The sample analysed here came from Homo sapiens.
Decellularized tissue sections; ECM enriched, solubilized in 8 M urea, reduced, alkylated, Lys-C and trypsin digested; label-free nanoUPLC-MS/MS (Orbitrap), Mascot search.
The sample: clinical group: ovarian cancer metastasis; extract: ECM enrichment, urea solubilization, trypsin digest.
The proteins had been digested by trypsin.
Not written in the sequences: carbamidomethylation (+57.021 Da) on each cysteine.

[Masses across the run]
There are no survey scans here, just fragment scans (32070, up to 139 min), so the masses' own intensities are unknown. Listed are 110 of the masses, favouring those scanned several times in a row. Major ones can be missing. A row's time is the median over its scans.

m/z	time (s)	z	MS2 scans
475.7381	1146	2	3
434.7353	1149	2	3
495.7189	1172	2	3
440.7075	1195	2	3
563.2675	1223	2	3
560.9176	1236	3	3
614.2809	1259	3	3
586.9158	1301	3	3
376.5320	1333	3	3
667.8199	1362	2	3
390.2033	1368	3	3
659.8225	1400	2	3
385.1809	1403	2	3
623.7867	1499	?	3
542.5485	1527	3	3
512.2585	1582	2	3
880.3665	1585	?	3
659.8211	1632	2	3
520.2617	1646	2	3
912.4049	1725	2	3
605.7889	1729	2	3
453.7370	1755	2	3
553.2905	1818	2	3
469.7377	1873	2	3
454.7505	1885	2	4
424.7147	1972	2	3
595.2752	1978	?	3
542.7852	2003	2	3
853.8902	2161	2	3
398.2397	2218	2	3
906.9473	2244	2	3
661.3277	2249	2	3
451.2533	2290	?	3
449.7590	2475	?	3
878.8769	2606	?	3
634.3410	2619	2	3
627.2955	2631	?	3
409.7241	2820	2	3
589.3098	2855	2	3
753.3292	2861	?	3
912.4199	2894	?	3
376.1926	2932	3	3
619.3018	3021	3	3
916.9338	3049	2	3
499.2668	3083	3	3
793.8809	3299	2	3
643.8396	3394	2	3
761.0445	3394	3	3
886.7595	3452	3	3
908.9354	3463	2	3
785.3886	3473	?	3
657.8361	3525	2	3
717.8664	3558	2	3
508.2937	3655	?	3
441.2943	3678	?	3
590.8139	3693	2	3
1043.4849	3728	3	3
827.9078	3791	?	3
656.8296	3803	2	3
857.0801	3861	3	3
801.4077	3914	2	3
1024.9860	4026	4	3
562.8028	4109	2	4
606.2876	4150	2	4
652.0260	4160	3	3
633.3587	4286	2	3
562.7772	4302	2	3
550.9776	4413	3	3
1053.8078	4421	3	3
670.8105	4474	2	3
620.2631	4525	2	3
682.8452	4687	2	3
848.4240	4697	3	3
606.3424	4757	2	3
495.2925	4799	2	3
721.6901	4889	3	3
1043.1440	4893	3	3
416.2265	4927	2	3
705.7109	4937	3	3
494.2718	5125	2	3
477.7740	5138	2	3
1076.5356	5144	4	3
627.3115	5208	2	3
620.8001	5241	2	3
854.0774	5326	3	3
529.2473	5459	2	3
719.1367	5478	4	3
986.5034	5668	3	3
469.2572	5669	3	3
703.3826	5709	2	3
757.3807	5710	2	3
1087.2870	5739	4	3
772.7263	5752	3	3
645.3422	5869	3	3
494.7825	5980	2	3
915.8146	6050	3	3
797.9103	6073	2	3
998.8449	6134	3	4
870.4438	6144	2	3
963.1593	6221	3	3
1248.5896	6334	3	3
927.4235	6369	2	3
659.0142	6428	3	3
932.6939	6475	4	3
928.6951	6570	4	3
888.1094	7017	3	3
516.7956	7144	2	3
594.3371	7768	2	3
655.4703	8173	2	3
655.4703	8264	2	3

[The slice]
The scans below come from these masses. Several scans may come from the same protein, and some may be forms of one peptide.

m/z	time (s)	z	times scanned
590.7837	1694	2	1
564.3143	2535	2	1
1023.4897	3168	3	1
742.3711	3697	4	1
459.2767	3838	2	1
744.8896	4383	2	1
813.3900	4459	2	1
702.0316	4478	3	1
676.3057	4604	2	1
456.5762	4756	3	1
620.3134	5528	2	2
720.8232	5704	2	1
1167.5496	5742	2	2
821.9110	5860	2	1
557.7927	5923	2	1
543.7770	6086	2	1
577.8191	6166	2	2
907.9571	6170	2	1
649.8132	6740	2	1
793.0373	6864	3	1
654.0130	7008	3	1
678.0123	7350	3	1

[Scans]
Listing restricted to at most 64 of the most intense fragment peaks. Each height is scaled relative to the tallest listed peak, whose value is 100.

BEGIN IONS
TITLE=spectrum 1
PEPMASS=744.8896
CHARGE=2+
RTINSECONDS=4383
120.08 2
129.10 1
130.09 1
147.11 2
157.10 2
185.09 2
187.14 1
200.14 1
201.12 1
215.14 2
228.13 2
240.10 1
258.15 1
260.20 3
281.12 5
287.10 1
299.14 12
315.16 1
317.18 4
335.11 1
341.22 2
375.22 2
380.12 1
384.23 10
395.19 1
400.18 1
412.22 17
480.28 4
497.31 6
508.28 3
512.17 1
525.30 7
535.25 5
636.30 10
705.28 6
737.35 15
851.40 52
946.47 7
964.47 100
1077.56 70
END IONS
Putative peptide: PSNLLLNTTCDLK
Certainty: 0.50
Other candidates: PSNLLINTTCDLK - 0.50
The sequence fits with Ile and with Leu.
Source protein: Mitogen-activated protein kinase 1 (MAPK1, P28482) (or a close relative)
Annotation (top candidate): y8+ 964.47; y9+ 1077.56; y7+ 851.40; b4+ 412.22; y6+ 737.35; b3+ 299.14; y5+ 636.30; a4+ 384.23; b5+ 525.30; y8-H2O+ 946.47; a5+ 497.31; y4+ 535.25; b3-H2O+ 281.12; b5-NH3+ 508.28; y2+ 260.20; b2+ 185.09; y1+ 147.11; y3+ 375.22; internal-NL 228.13; internal-NLL 341.22; a2+ 157.10; b4-NH3+ 395.19; y1-H2O+ 129.10; internal-NL-CO 200.14; internal-SNL 315.16; y1-NH3+ 130.09

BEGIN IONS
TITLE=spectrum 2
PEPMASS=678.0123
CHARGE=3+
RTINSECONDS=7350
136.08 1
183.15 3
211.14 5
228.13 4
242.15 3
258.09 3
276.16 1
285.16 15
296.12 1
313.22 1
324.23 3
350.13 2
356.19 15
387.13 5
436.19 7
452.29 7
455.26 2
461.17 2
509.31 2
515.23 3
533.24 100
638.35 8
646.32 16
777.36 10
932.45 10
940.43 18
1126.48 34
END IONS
Putative peptide: (+43.01)-AIGAVPLIQGEYMIPCEK
Certainty: 0.90
Source protein: Cathepsin D (CTSD, P07339)
Annotation: y4+ 533.24; y9+ 1126.48; y7+ 940.43; y5+ 646.32; b3+ 285.16; b4+ 356.19; y6+ 777.36; internal-PLIQGE 638.35; internal-PLIQ 452.29; y3+ 436.19; internal-PL 211.14; internal-PCE 387.13; b2+ 228.13; internal-PLI 324.23; y4-H2O+ 515.23; internal-PC 258.09; internal-PL-CO 183.15; internal-IQ 242.15; b5+ 455.26; internal-GEY 350.13; internal-PLIQG 509.31; imm(Y) 136.08; y2+ 276.16

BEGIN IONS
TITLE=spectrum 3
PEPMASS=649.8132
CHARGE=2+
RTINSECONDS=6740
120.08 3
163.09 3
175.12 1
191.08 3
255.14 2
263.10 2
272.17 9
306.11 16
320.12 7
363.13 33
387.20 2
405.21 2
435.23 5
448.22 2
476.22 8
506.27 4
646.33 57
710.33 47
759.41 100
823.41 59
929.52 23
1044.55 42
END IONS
Putative peptide: (+43.01)-FDGILGM(+15.99)AYPR
Certainty: 0.90
Source protein: Cathepsin D (CTSD, P07339)
Annotation: y7-CH4SO+ 759.41; y7+ 823.41; y6-CH4SO+ 646.33; y6+ 710.33; y10-CH4SO+ 1044.55; b3+ 363.13; y9-CH4SO+ 929.52; b2+ 306.11; y2+ 272.17; b4+ 476.22; y3+ 435.23; y4+ 506.27; b1+ 191.08; a1+ 163.09; imm(F) 120.08; y2-NH3+ 255.14; a4+ 448.22; y1+ 175.12

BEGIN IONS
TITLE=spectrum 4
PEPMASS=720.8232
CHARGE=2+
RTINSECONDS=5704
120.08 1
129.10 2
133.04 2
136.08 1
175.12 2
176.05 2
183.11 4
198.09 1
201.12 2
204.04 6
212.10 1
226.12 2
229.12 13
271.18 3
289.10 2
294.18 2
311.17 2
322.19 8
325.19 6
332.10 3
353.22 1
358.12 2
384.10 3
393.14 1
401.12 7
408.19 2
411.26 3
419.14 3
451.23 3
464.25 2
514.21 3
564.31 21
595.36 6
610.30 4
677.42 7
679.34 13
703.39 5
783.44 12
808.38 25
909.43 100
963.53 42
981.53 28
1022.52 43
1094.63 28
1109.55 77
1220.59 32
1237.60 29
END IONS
Putative peptide: (+43.01)-CQSLTEDLEFR
Certainty: 0.90
Source protein: Lamin-B1 (LMNB1, P20700)
Annotation: y7+ 909.43; y9+ 1109.55; y8+ 1022.52; y10-NH3+ 1220.59; y10+ 1237.60; y6+ 808.38; y4+ 564.31; y5+ 679.34; internal-DL 229.12; y2+ 322.19; b3-H2O+ 401.12; b1+ 204.04; y10-H2O++ 610.30; internal-SL-H2O 183.11; b3+ 419.14; b4-H2O+ 514.21; y3+ 451.23; b2+ 332.10; a1+ 176.05; y1+ 175.12; imm(C(cam)) 133.04; internal-SL 201.12; imm(F) 120.08

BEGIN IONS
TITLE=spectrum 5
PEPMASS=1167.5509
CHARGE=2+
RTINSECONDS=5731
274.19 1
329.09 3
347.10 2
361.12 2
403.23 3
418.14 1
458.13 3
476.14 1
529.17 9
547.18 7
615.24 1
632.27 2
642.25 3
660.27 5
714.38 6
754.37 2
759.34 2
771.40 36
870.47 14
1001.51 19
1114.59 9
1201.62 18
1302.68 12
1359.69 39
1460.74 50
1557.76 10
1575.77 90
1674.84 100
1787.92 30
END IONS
Putative peptide: EGCEAIVDTGTSLMVGPVDEVR
Certainty: 0.99
Source protein: Cathepsin D (CTSD, P07339)
Annotation: y16+ 1674.84; y15+ 1575.77; y14+ 1460.74; y13+ 1359.69; y7+ 771.40; y17+ 1787.92; y9+ 1001.51; y11+ 1201.62; y8+ 870.47; y12+ 1302.68; y15-H2O+ 1557.76; y10+ 1114.59; b5-H2O+ 529.17; b5+ 547.18; y6+ 714.38; b6+ 660.27; b4-H2O+ 458.13; b6-H2O+ 642.25; y3+ 403.23; b3-H2O+ 329.09; internal-CEA 361.12; b7+ 759.34; y7-NH3+ 754.37; b3+ 347.10; a6+ 632.27; b4+ 476.14; internal-GCEA 418.14; y2+ 274.19

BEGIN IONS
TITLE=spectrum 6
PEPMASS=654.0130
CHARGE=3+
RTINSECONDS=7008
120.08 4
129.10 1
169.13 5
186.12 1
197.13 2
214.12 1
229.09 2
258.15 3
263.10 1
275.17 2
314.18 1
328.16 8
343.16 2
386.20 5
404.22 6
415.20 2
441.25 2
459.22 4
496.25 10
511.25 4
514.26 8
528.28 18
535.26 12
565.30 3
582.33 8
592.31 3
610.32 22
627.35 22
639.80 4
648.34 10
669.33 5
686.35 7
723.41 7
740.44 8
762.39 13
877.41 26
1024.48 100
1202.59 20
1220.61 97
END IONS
Putative peptide: ISVNNVLPVFDNLMQ(+0.98)QK
Certainty: 0.95
Other candidates: ISVNNVLPVFDNLMQQ(+0.98)K - 0.05
Too few site-determining ions to place the modification firmly.
Source protein: Cathepsin D (CTSD, P07339)
Annotation (top candidate): y8+ 1024.48; y10+ 1220.61; y7+ 877.41; b6+ 627.35; b6-NH3+ 610.32; y10-H2O+ 1202.59; b5+ 528.28; y6+ 762.39; y4+ 535.26; y5+ 648.34; b7+ 740.44; internal-VNN 328.16; internal-PVFDNL 686.35; b7-NH3+ 723.41; y3+ 404.22; internal-PV-CO 169.13; b5-NH3+ 511.25; internal-PVFD 459.22; imm(F) 120.08; y2-NH3+ 258.15; internal-NN 229.09; internal-PV 197.13; internal-NNVL 441.25; internal-DNL 343.16; internal-SVNN 415.20; y2+ 275.17; y1-H2O+ 129.10; internal-VN 214.12; internal-FD 263.10; internal-VN-CO 186.12

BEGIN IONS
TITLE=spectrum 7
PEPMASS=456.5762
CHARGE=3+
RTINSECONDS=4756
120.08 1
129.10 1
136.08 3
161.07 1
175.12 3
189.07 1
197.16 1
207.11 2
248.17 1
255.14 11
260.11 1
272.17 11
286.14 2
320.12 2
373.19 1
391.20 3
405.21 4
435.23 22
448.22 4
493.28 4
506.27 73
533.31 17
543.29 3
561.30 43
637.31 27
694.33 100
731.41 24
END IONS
Relative to scan 3, the neutral mass is about 69.09 Da heavier. Shared peaks include scan 3's y1+, y2+, y3+ and y4+.
Putative peptide: KFDGILGMAYPR
Certainty: 0.99
Source protein: Cathepsin D (CTSD, P07339)
Annotation: y6+ 694.33; y4+ 506.27; b5+ 561.30; y5+ 637.31; b7+ 731.41; y3+ 435.23; a5+ 533.31; y2+ 272.17; y2-NH3+ 255.14; b4+ 448.22; y1+ 175.12; b5-H2O+ 543.29; imm(Y) 136.08; b3+ 391.20; internal-FDG 320.12; internal-DGI 286.14; internal-GMA 260.11; imm(F) 120.08; b3-H2O+ 373.19; a2+ 248.17; internal-GM 189.07; internal-GM-CO 161.07

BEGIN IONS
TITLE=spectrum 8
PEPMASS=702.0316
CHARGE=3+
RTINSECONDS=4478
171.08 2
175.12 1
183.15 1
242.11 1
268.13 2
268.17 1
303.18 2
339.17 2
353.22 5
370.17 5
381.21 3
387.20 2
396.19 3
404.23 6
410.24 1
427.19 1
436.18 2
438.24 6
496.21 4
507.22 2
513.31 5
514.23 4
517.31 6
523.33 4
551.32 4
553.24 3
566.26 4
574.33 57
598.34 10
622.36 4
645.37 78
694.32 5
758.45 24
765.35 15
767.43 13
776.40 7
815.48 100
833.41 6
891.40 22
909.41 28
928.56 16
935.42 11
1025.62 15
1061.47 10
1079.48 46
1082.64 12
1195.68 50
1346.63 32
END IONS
Putative peptide: GSP(+15.99)GAQGPP(+15.99)GAP(+15.99)GPLGIAGITGAR
Certainty: 0.60
Source protein: Collagen alpha-1(III) chain (COL3A1, P02461), if the peptide is right
Annotation: y9+ 815.48; y7+ 645.37; y6+ 574.33; y13+ 1195.68; b13+ 1079.48; b16+ 1346.63; b11+ 909.41; y8+ 758.45; b11-H2O+ 891.40; y10+ 928.56; y11+ 1025.62; y17++ 767.43; y12+ 1082.64; b13-H2O+ 1061.47; y13++ 598.34; y4+ 404.23; y5+ 517.31; internal-P(+15.99)GPLG 438.24; y11++ 513.31; internal-P(+15.99)GAQ 370.17; b6+ 514.23; internal-P(+15.99)GPLGI 551.32; b6-H2O+ 496.21; b7-H2O+ 553.24; internal-QGPP(+15.99) 396.19; internal-P(+15.99)GPL 381.21; y4-NH3+ 387.20; internal-GPP(+15.99) 268.13; y3+ 303.18; internal-PP(+15.99)GA 339.17; internal-P(+15.99)G 171.08; internal-P(+15.99)GA 242.11; y1+ 175.12; internal-GPL 268.17; internal-P(+15.99)GAQG 427.19

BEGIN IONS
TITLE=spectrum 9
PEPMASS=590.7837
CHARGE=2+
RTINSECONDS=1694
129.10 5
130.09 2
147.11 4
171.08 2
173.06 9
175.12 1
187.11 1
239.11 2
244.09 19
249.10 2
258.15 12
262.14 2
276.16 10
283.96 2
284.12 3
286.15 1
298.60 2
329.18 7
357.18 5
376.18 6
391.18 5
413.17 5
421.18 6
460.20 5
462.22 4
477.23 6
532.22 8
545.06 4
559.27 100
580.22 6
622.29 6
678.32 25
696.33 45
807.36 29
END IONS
Putative peptide: (+43.01)-EAIQHPADEK
Certainty: 0.90
Source protein: CYFIP-related Rac1 interactor B (CYRIB, Q9NUQ9)
Annotation: y5+ 559.27; y6+ 696.33; y7-NH3+ 807.36; b2+ 244.09; y2-H2O+ 258.15; y2+ 276.16; b1+ 173.06; a3+ 329.18; b5+ 622.29; internal-HPAD 421.18; b3+ 357.18; internal-PADE 413.17; y1-H2O+ 129.10; y3+ 391.18; y4+ 462.22; y1+ 147.11; internal-PAD 284.12; y1-NH3+ 130.09

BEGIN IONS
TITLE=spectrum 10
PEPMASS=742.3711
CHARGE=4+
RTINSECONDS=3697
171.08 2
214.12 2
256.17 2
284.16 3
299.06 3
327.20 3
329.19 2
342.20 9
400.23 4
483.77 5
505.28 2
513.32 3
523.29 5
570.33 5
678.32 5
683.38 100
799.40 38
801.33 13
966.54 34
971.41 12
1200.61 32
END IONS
Putative peptide: GPTGPIGPP(+15.99)GP(+15.99)AGQP(+15.99)GDKGEGGAP(+15.99)GLP(+15.99)GIAGPR
Certainty: 0.15
Other candidates: GPTGPIGP(+15.99)P(+15.99)GPAGQP(+15.99)GDKGEGGAP(+15.99)GLP(+15.99)GIAGPR - 0.15
Too few site-determining ions to place the modification firmly.
Source protein: Collagen alpha-1(III) chain (COL3A1, P02461), if the peptide is right
Annotation (top candidate): y7+ 683.38; y10+ 966.54; y7++ 342.20; y10++ 483.77; b6+ 523.29; y6+ 570.33; y4+ 400.23; y5+ 513.32; internal-P(+15.99)GL 284.16; internal-P(+15.99)G 171.08; b6-H2O+ 505.28; y3+ 329.19

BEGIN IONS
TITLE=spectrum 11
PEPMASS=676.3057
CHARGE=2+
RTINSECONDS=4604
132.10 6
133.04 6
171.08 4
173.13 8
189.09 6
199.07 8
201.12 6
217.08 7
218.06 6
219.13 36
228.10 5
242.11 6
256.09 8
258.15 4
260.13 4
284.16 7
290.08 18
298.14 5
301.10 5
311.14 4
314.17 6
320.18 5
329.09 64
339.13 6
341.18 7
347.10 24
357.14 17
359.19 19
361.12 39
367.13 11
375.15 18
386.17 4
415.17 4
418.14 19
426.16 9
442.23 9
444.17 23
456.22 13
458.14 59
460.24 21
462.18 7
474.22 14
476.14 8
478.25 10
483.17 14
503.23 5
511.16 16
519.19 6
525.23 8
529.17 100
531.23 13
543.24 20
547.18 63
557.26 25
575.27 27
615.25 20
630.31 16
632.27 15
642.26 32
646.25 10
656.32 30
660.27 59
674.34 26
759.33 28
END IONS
Against scan 5, this peptide measures about 982.49 Da lighter. Recurring here: scan 5's b3+, b4+, b5+, b6+ and b7+. Moved by the same mass: that scan's y10+ to 132.10 (y1+ here), y11+ to 219.13 (y2+ here), y12+ to 320.18 (y3+ here), y14+ to 478.25 (y5+ here).
Putative peptide: EGCEAIVDTGTSL
Certainty: 0.99
Source protein: Cathepsin D (CTSD, P07339)
Annotation: b5-H2O+ 529.17; b3-H2O+ 329.09; b5+ 547.18; b4-H2O+ 458.14; b6+ 660.27; internal-CEA 361.12; y2+ 219.13; b6-H2O+ 642.26; b7+ 759.33; y6-H2O+ 575.27; y7-H2O+ 674.34; b3+ 347.10; y5-H2O+ 460.24; y4-H2O+ 359.19; internal-GCEA 418.14; internal-DTGT 375.15; internal-CE 290.08; a6+ 632.27; y5+ 478.25; b4+ 476.14; internal-DT-H2O 199.07; internal-DT 217.08; y2-H2O+ 201.12; y1+ 132.10; internal-TS 189.09; a5+ 519.19; internal-TGT-H2O 242.11; imm(C(cam)) 133.04; internal-GC 218.06; internal-EAI 314.17; y3+ 320.18; internal-TGT 260.13; internal-TS-H2O 171.08

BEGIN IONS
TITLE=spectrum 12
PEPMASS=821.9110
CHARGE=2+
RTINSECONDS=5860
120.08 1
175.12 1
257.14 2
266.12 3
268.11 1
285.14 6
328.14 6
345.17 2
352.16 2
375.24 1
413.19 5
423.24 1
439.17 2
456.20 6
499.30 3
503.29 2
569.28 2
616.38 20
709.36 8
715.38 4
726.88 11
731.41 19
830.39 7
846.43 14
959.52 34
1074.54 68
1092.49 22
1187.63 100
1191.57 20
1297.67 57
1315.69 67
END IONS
Putative peptide: (+43.01)-FHQLDIDDLQSIR
Certainty: 0.85
Source protein: Carbonyl reductase [NADPH] 1 (CBR1, P16152) (or a close relative)
Annotation: y10+ 1187.63; y9+ 1074.54; y11+ 1315.69; y11-H2O+ 1297.67; y8+ 959.52; y5+ 616.38; y6+ 731.41; y7+ 846.43; y12++ 726.88; b2+ 328.14; b3+ 456.20; internal-HQ 266.12; b4+ 569.28; b3-NH3+ 439.17; y4+ 503.29; y3+ 375.24; imm(F) 120.08; y1+ 175.12

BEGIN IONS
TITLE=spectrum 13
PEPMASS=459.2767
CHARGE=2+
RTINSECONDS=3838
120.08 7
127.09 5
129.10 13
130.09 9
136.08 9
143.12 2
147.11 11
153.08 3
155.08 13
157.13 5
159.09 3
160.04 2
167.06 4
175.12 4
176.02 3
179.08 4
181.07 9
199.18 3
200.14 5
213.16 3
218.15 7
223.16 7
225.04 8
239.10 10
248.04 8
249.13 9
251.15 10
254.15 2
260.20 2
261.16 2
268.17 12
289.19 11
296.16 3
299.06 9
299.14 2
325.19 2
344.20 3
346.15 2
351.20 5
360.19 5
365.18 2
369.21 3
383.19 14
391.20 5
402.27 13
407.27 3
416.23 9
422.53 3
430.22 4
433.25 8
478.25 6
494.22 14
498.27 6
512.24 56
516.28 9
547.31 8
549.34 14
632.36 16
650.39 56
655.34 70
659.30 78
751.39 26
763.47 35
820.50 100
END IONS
Putative peptide: PGITFIAAK
Certainty: 0.99
Source protein: Cathepsin D (CTSD, P07339)
Annotation: y8+ 820.50; y6+ 650.39; y7+ 763.47; y5+ 549.34; y1-H2O+ 129.10; b2+ 155.08; y4+ 402.27; b3+ 268.17; y1+ 147.11; y3+ 289.19; y1-NH3+ 130.09; b5+ 516.28; internal-TFIA 433.25; y2+ 218.15; imm(F) 120.08; b5-H2O+ 498.27; b4-H2O+ 351.20; a2+ 127.09; y2-H2O+ 200.14; b4+ 369.21

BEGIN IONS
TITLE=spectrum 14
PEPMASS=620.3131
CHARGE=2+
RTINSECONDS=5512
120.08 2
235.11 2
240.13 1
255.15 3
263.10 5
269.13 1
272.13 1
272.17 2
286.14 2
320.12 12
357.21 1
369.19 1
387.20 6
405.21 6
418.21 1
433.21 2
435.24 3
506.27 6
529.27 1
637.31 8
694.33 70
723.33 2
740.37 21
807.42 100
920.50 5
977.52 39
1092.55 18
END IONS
Compared with scan 7, the neutral mass is about 128.10 Da lighter. The peaks in common include scan 7's y2+, y3+, y4+, y5+ and y6+. Moved by the same mass: that scan's b3+ to 263.10 (b2+ here), b4+ to 320.12 (b3+ here), b5+ to 433.21 (b4+ here).
Putative peptide: FDGILGMAYPR
Certainty: 0.99
Source protein: Cathepsin D (CTSD, P07339)
Annotation: y7+ 807.42; y6+ 694.33; y9+ 977.52; y10+ 1092.55; b3+ 320.12; y5+ 637.31; y4+ 506.27; a4+ 405.21; y8+ 920.50; b2+ 263.10; y2-NH3+ 255.15; y3+ 435.24; imm(F) 120.08; y2+ 272.17; internal-DGI 286.14; b4+ 433.21; a2+ 235.11; y3-NH3+ 418.21

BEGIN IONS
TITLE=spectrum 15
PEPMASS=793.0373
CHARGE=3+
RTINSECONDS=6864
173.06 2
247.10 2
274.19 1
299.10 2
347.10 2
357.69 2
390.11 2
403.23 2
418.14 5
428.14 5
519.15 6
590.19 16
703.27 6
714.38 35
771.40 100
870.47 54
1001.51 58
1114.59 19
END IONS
Against scan 5, this peptide measures about 43.00 Da heavier. Recurring here: that scan's y2+, y3+, y6+, y7+, y8+, y9+ and y10+. Shifted by that mass: scan 5's b3+ to 390.11, b4+ to 519.15, b5+ to 590.19, b6+ to 703.27.
Putative peptide: (+43.01)-EGCEAIVDTGTSLMVGPVDEVR
Certainty: 0.90
Source protein: Cathepsin D (CTSD, P07339)
Annotation: y7+ 771.40; y9+ 1001.51; y8+ 870.47; y6+ 714.38; y10+ 1114.59; b5+ 590.19; b4+ 519.15; b6+ 703.27; internal-GCEA 418.14; y3+ 403.23; y6++ 357.69; internal-GCE 347.10; b1+ 173.06; b3+ 390.11; y2+ 274.19

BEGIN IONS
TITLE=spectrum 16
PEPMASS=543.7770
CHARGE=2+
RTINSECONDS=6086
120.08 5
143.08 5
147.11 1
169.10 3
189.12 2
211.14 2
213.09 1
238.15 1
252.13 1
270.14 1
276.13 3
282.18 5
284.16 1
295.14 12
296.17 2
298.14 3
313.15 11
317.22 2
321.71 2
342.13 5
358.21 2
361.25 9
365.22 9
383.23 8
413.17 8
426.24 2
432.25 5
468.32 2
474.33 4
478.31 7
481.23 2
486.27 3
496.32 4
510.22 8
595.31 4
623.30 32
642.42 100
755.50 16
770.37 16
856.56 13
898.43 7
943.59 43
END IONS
Putative peptide: DPEAPIFQVA
Certainty: 0.99
Source protein: Electron transfer flavoprotein subunit alpha, mitochondrial (ETFA, P13804)
Annotation: b6+ 623.30; b7+ 770.37; b4+ 413.17; b5+ 510.22; b8+ 898.43; internal-API 282.18; b3+ 342.13; imm(F) 120.08; a6+ 595.31; internal-PIFQ 486.27; internal-PEA 298.14; internal-PIF 358.21; y2+ 189.12; b2+ 213.09

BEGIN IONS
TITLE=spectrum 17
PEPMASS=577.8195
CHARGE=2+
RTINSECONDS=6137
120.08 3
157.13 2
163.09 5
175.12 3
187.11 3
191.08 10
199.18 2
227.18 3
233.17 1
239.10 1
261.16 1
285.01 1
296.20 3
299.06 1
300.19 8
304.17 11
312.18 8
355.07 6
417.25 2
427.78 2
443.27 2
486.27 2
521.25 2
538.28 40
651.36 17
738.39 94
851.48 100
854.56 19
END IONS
Putative peptide: (+43.01)-FLLSLPEHR
Certainty: 0.85
Source protein: 26S proteasome non-ATPase regulatory subunit 6 (PSMD6, Q15008)
Annotation: y7+ 851.48; y6+ 738.39; y4+ 538.28; y5+ 651.36; b2+ 304.17; b1+ 191.08; y2+ 312.18; a1+ 163.09; imm(F) 120.08; internal-LL 227.18; y1+ 175.12; internal-LL-CO 199.18; y4-NH3+ 521.25; b3+ 417.25; b4-H2O+ 486.27

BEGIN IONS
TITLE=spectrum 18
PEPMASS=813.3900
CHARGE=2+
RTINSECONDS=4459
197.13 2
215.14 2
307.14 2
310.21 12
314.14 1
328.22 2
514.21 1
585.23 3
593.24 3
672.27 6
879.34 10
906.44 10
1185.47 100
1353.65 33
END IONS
Putative peptide: LTLLPSAEESYDCK
Certainty: 0.90
Source protein: HLA class II histocompatibility antigen, DQ alpha 1 chain (HLA-DQA1, P01909)
Annotation: y10+ 1185.47; b3-H2O+ 310.21; y5+ 672.27; y4+ 585.23; y10++ 593.24; b3+ 328.22; y2+ 307.14; b2+ 215.14; b2-H2O+ 197.13; internal-PSAEE 514.21

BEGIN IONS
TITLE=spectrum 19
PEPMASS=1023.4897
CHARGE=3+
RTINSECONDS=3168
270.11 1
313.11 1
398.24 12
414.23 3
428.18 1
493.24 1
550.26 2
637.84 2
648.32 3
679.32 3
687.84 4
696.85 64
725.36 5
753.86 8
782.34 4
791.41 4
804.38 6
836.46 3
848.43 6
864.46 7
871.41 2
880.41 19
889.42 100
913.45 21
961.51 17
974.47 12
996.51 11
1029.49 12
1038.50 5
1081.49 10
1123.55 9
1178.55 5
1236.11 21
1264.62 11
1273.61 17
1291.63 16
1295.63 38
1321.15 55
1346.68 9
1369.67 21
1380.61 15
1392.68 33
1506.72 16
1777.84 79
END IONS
Putative peptide: GDTGPP(+15.99)GPQGLQGLP(+15.99)GTGGPP(+15.99)GENGKP(+15.99)GEPGPK
Certainty: 0.60
Other candidates: GDTGPP(+15.99)GPQGLQGLP(+15.99)GTGGPP(+15.99)GENGKPGEP(+15.99)GPK - 0.15
Too few site-determining ions to place the modification firmly.
Source protein: Collagen alpha-1(III) chain (COL3A1, P02461), if the peptide is right
Annotation (top candidate): y19++ 889.42; y19+ 1777.84; y14++ 696.85; y28++ 1321.15; y13+ 1295.63; y14+ 1392.68; y26++ 1236.11; y29++ 1369.67; y19-H2O++ 880.41; b14-H2O+ 1273.61; y16+ 1506.72; b14+ 1291.63; y22-H2O++ 1029.49; y21++ 974.47; y4+ 398.24; y10+ 996.51; y27++ 1264.62; y24++ 1123.55; y16++ 753.86; y9-H2O+ 864.46; y17++ 804.38; y15++ 725.36; b13+ 1178.55; y22++ 1038.50; y14-H2O++ 687.84; y13++ 648.32; internal-PP(+15.99)GPQG 550.26; internal-PP(+15.99)GPQ 493.24; b5+ 428.18; b4-H2O+ 313.11

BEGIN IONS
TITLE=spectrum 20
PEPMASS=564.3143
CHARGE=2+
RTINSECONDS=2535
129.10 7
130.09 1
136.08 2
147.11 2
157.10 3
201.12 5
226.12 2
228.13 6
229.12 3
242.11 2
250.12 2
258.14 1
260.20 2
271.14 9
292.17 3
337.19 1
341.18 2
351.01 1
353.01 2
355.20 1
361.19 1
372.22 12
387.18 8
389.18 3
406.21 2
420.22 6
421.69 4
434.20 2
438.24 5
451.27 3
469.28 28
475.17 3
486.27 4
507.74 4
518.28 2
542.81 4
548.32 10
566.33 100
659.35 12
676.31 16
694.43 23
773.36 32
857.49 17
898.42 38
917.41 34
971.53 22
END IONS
Putative peptide: (+43.01)-LNYKPPPQK
Certainty: 0.85
Source protein: Rho GDP-dissociation inhibitor 2 (ARHGDIB, P52566)
Annotation: y5+ 566.33; y4+ 469.28; y6+ 694.43; y8+ 971.53; y7+ 857.49; b5+ 659.35; y3+ 372.22; b2+ 271.14; a1+ 129.10; internal-PPPQ 420.22; y8++ 486.27; internal-YK 292.17; b1+ 157.10; y4-H2O+ 451.27; imm(Y) 136.08; b3+ 434.20; internal-PQ 226.12; a3+ 406.21; y1+ 147.11; y3-NH3+ 355.20; y2-NH3+ 258.14; y1-NH3+ 130.09

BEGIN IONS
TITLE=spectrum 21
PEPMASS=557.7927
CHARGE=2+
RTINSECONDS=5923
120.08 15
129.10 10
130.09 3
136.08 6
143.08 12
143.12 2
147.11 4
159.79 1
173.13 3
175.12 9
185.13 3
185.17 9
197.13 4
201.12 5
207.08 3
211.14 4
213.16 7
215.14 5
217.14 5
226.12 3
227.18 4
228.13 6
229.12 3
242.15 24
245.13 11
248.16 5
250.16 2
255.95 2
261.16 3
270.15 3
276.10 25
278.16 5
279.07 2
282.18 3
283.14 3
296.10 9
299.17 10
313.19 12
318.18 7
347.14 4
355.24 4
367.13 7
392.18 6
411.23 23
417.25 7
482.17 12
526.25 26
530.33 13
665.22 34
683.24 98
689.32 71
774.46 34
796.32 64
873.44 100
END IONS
Putative peptide: (+43.01)-VVAIYDYTK
Certainty: 0.85
Source protein: Abl interactor 1 (ABI1, Q8IZP0) (or a close relative)
Annotation: y7+ 873.44; y5+ 689.32; y4+ 526.25; b2+ 242.15; y3+ 411.23; b1+ 143.08; b3+ 313.19; y1-H2O+ 129.10; imm(Y) 136.08; internal-IYD 392.18; y2+ 248.16; y1+ 147.11; y1-NH3+ 130.09

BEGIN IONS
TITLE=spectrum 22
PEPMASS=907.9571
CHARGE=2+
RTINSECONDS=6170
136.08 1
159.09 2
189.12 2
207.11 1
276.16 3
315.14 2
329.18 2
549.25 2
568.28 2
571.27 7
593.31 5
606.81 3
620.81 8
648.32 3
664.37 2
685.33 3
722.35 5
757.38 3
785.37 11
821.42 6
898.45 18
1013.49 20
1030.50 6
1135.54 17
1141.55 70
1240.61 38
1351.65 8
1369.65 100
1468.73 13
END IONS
Putative peptide: AYWQVHLDQVEVASGL
Certainty: 0.99
Source protein: Cathepsin D (CTSD, P07339)
Annotation: b11+ 1369.65; b9+ 1141.55; b10+ 1240.61; b8+ 1013.49; b7+ 898.45; b12+ 1468.73; b6+ 785.37; b11-H2O+ 1351.65; b10++ 620.81; b9++ 571.27; b5+ 648.32; b11++ 685.33; a6+ 757.38; y3+ 276.16; y4-H2O+ 329.18; imm(W) 159.09; y2+ 189.12; b4+ 549.25; internal-WQ 315.14; a2+ 207.11; imm(Y) 136.08

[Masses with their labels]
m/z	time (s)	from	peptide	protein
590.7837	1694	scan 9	(+43.01)-EAIQHPADEK	CYRIB
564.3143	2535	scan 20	(+43.01)-LNYKPPPQK	ARHGDIB
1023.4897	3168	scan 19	GDTGPP(+15.99)GPQGLQGLP(+15.99)GTGGPP(+15.99)GENGKP(+15.99)GEPGPK (uncertain)	COL3A1, if the peptide is right
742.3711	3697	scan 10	GPTGPIGPP(+15.99)GP(+15.99)AGQP(+15.99)GDKGEGGAP(+15.99)GLP(+15.99)GIAGPR (only a guess)	COL3A1, if the peptide is right
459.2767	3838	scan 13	PGITFIAAK	CTSD
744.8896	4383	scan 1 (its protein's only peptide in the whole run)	PSNLLLNTTCDLK (I or L uncertain)	MAPK1 (or a close relative) (rests on one peptide)
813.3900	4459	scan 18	LTLLPSAEESYDCK	HLA-DQA1
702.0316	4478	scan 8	GSP(+15.99)GAQGPP(+15.99)GAP(+15.99)GPLGIAGITGAR (uncertain)	COL3A1, if the peptide is right
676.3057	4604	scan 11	EGCEAIVDTGTSL	CTSD
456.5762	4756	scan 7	KFDGILGMAYPR	CTSD
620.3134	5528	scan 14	FDGILGMAYPR	CTSD
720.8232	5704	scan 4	(+43.01)-CQSLTEDLEFR	LMNB1
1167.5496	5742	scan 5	EGCEAIVDTGTSLMVGPVDEVR	CTSD
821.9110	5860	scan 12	(+43.01)-FHQLDIDDLQSIR	CBR1 (or a close relative)
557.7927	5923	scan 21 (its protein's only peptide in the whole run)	(+43.01)-VVAIYDYTK	ABI1 (or a close relative) (rests on one peptide)
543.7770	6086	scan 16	DPEAPIFQVA	ETFA
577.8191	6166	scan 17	(+43.01)-FLLSLPEHR	PSMD6
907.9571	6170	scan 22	AYWQVHLDQVEVASGL	CTSD
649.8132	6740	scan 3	(+43.01)-FDGILGM(+15.99)AYPR	CTSD
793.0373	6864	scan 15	(+43.01)-EGCEAIVDTGTSLMVGPVDEVR	CTSD
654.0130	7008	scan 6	ISVNNVLPVFDNLMQ(+0.98)QK (site uncertain)	CTSD
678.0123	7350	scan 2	(+43.01)-AIGAVPLIQGEYMIPCEK	CTSD

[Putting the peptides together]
- Scans 2, 3, 5, 6, 7, 11, 13, 14, 15 and 22: 8 peptides of Cathepsin D (CTSD, P07339). These scans cover residues 186-222, 268-283, 288-309 and 314-331 of its 412 residues.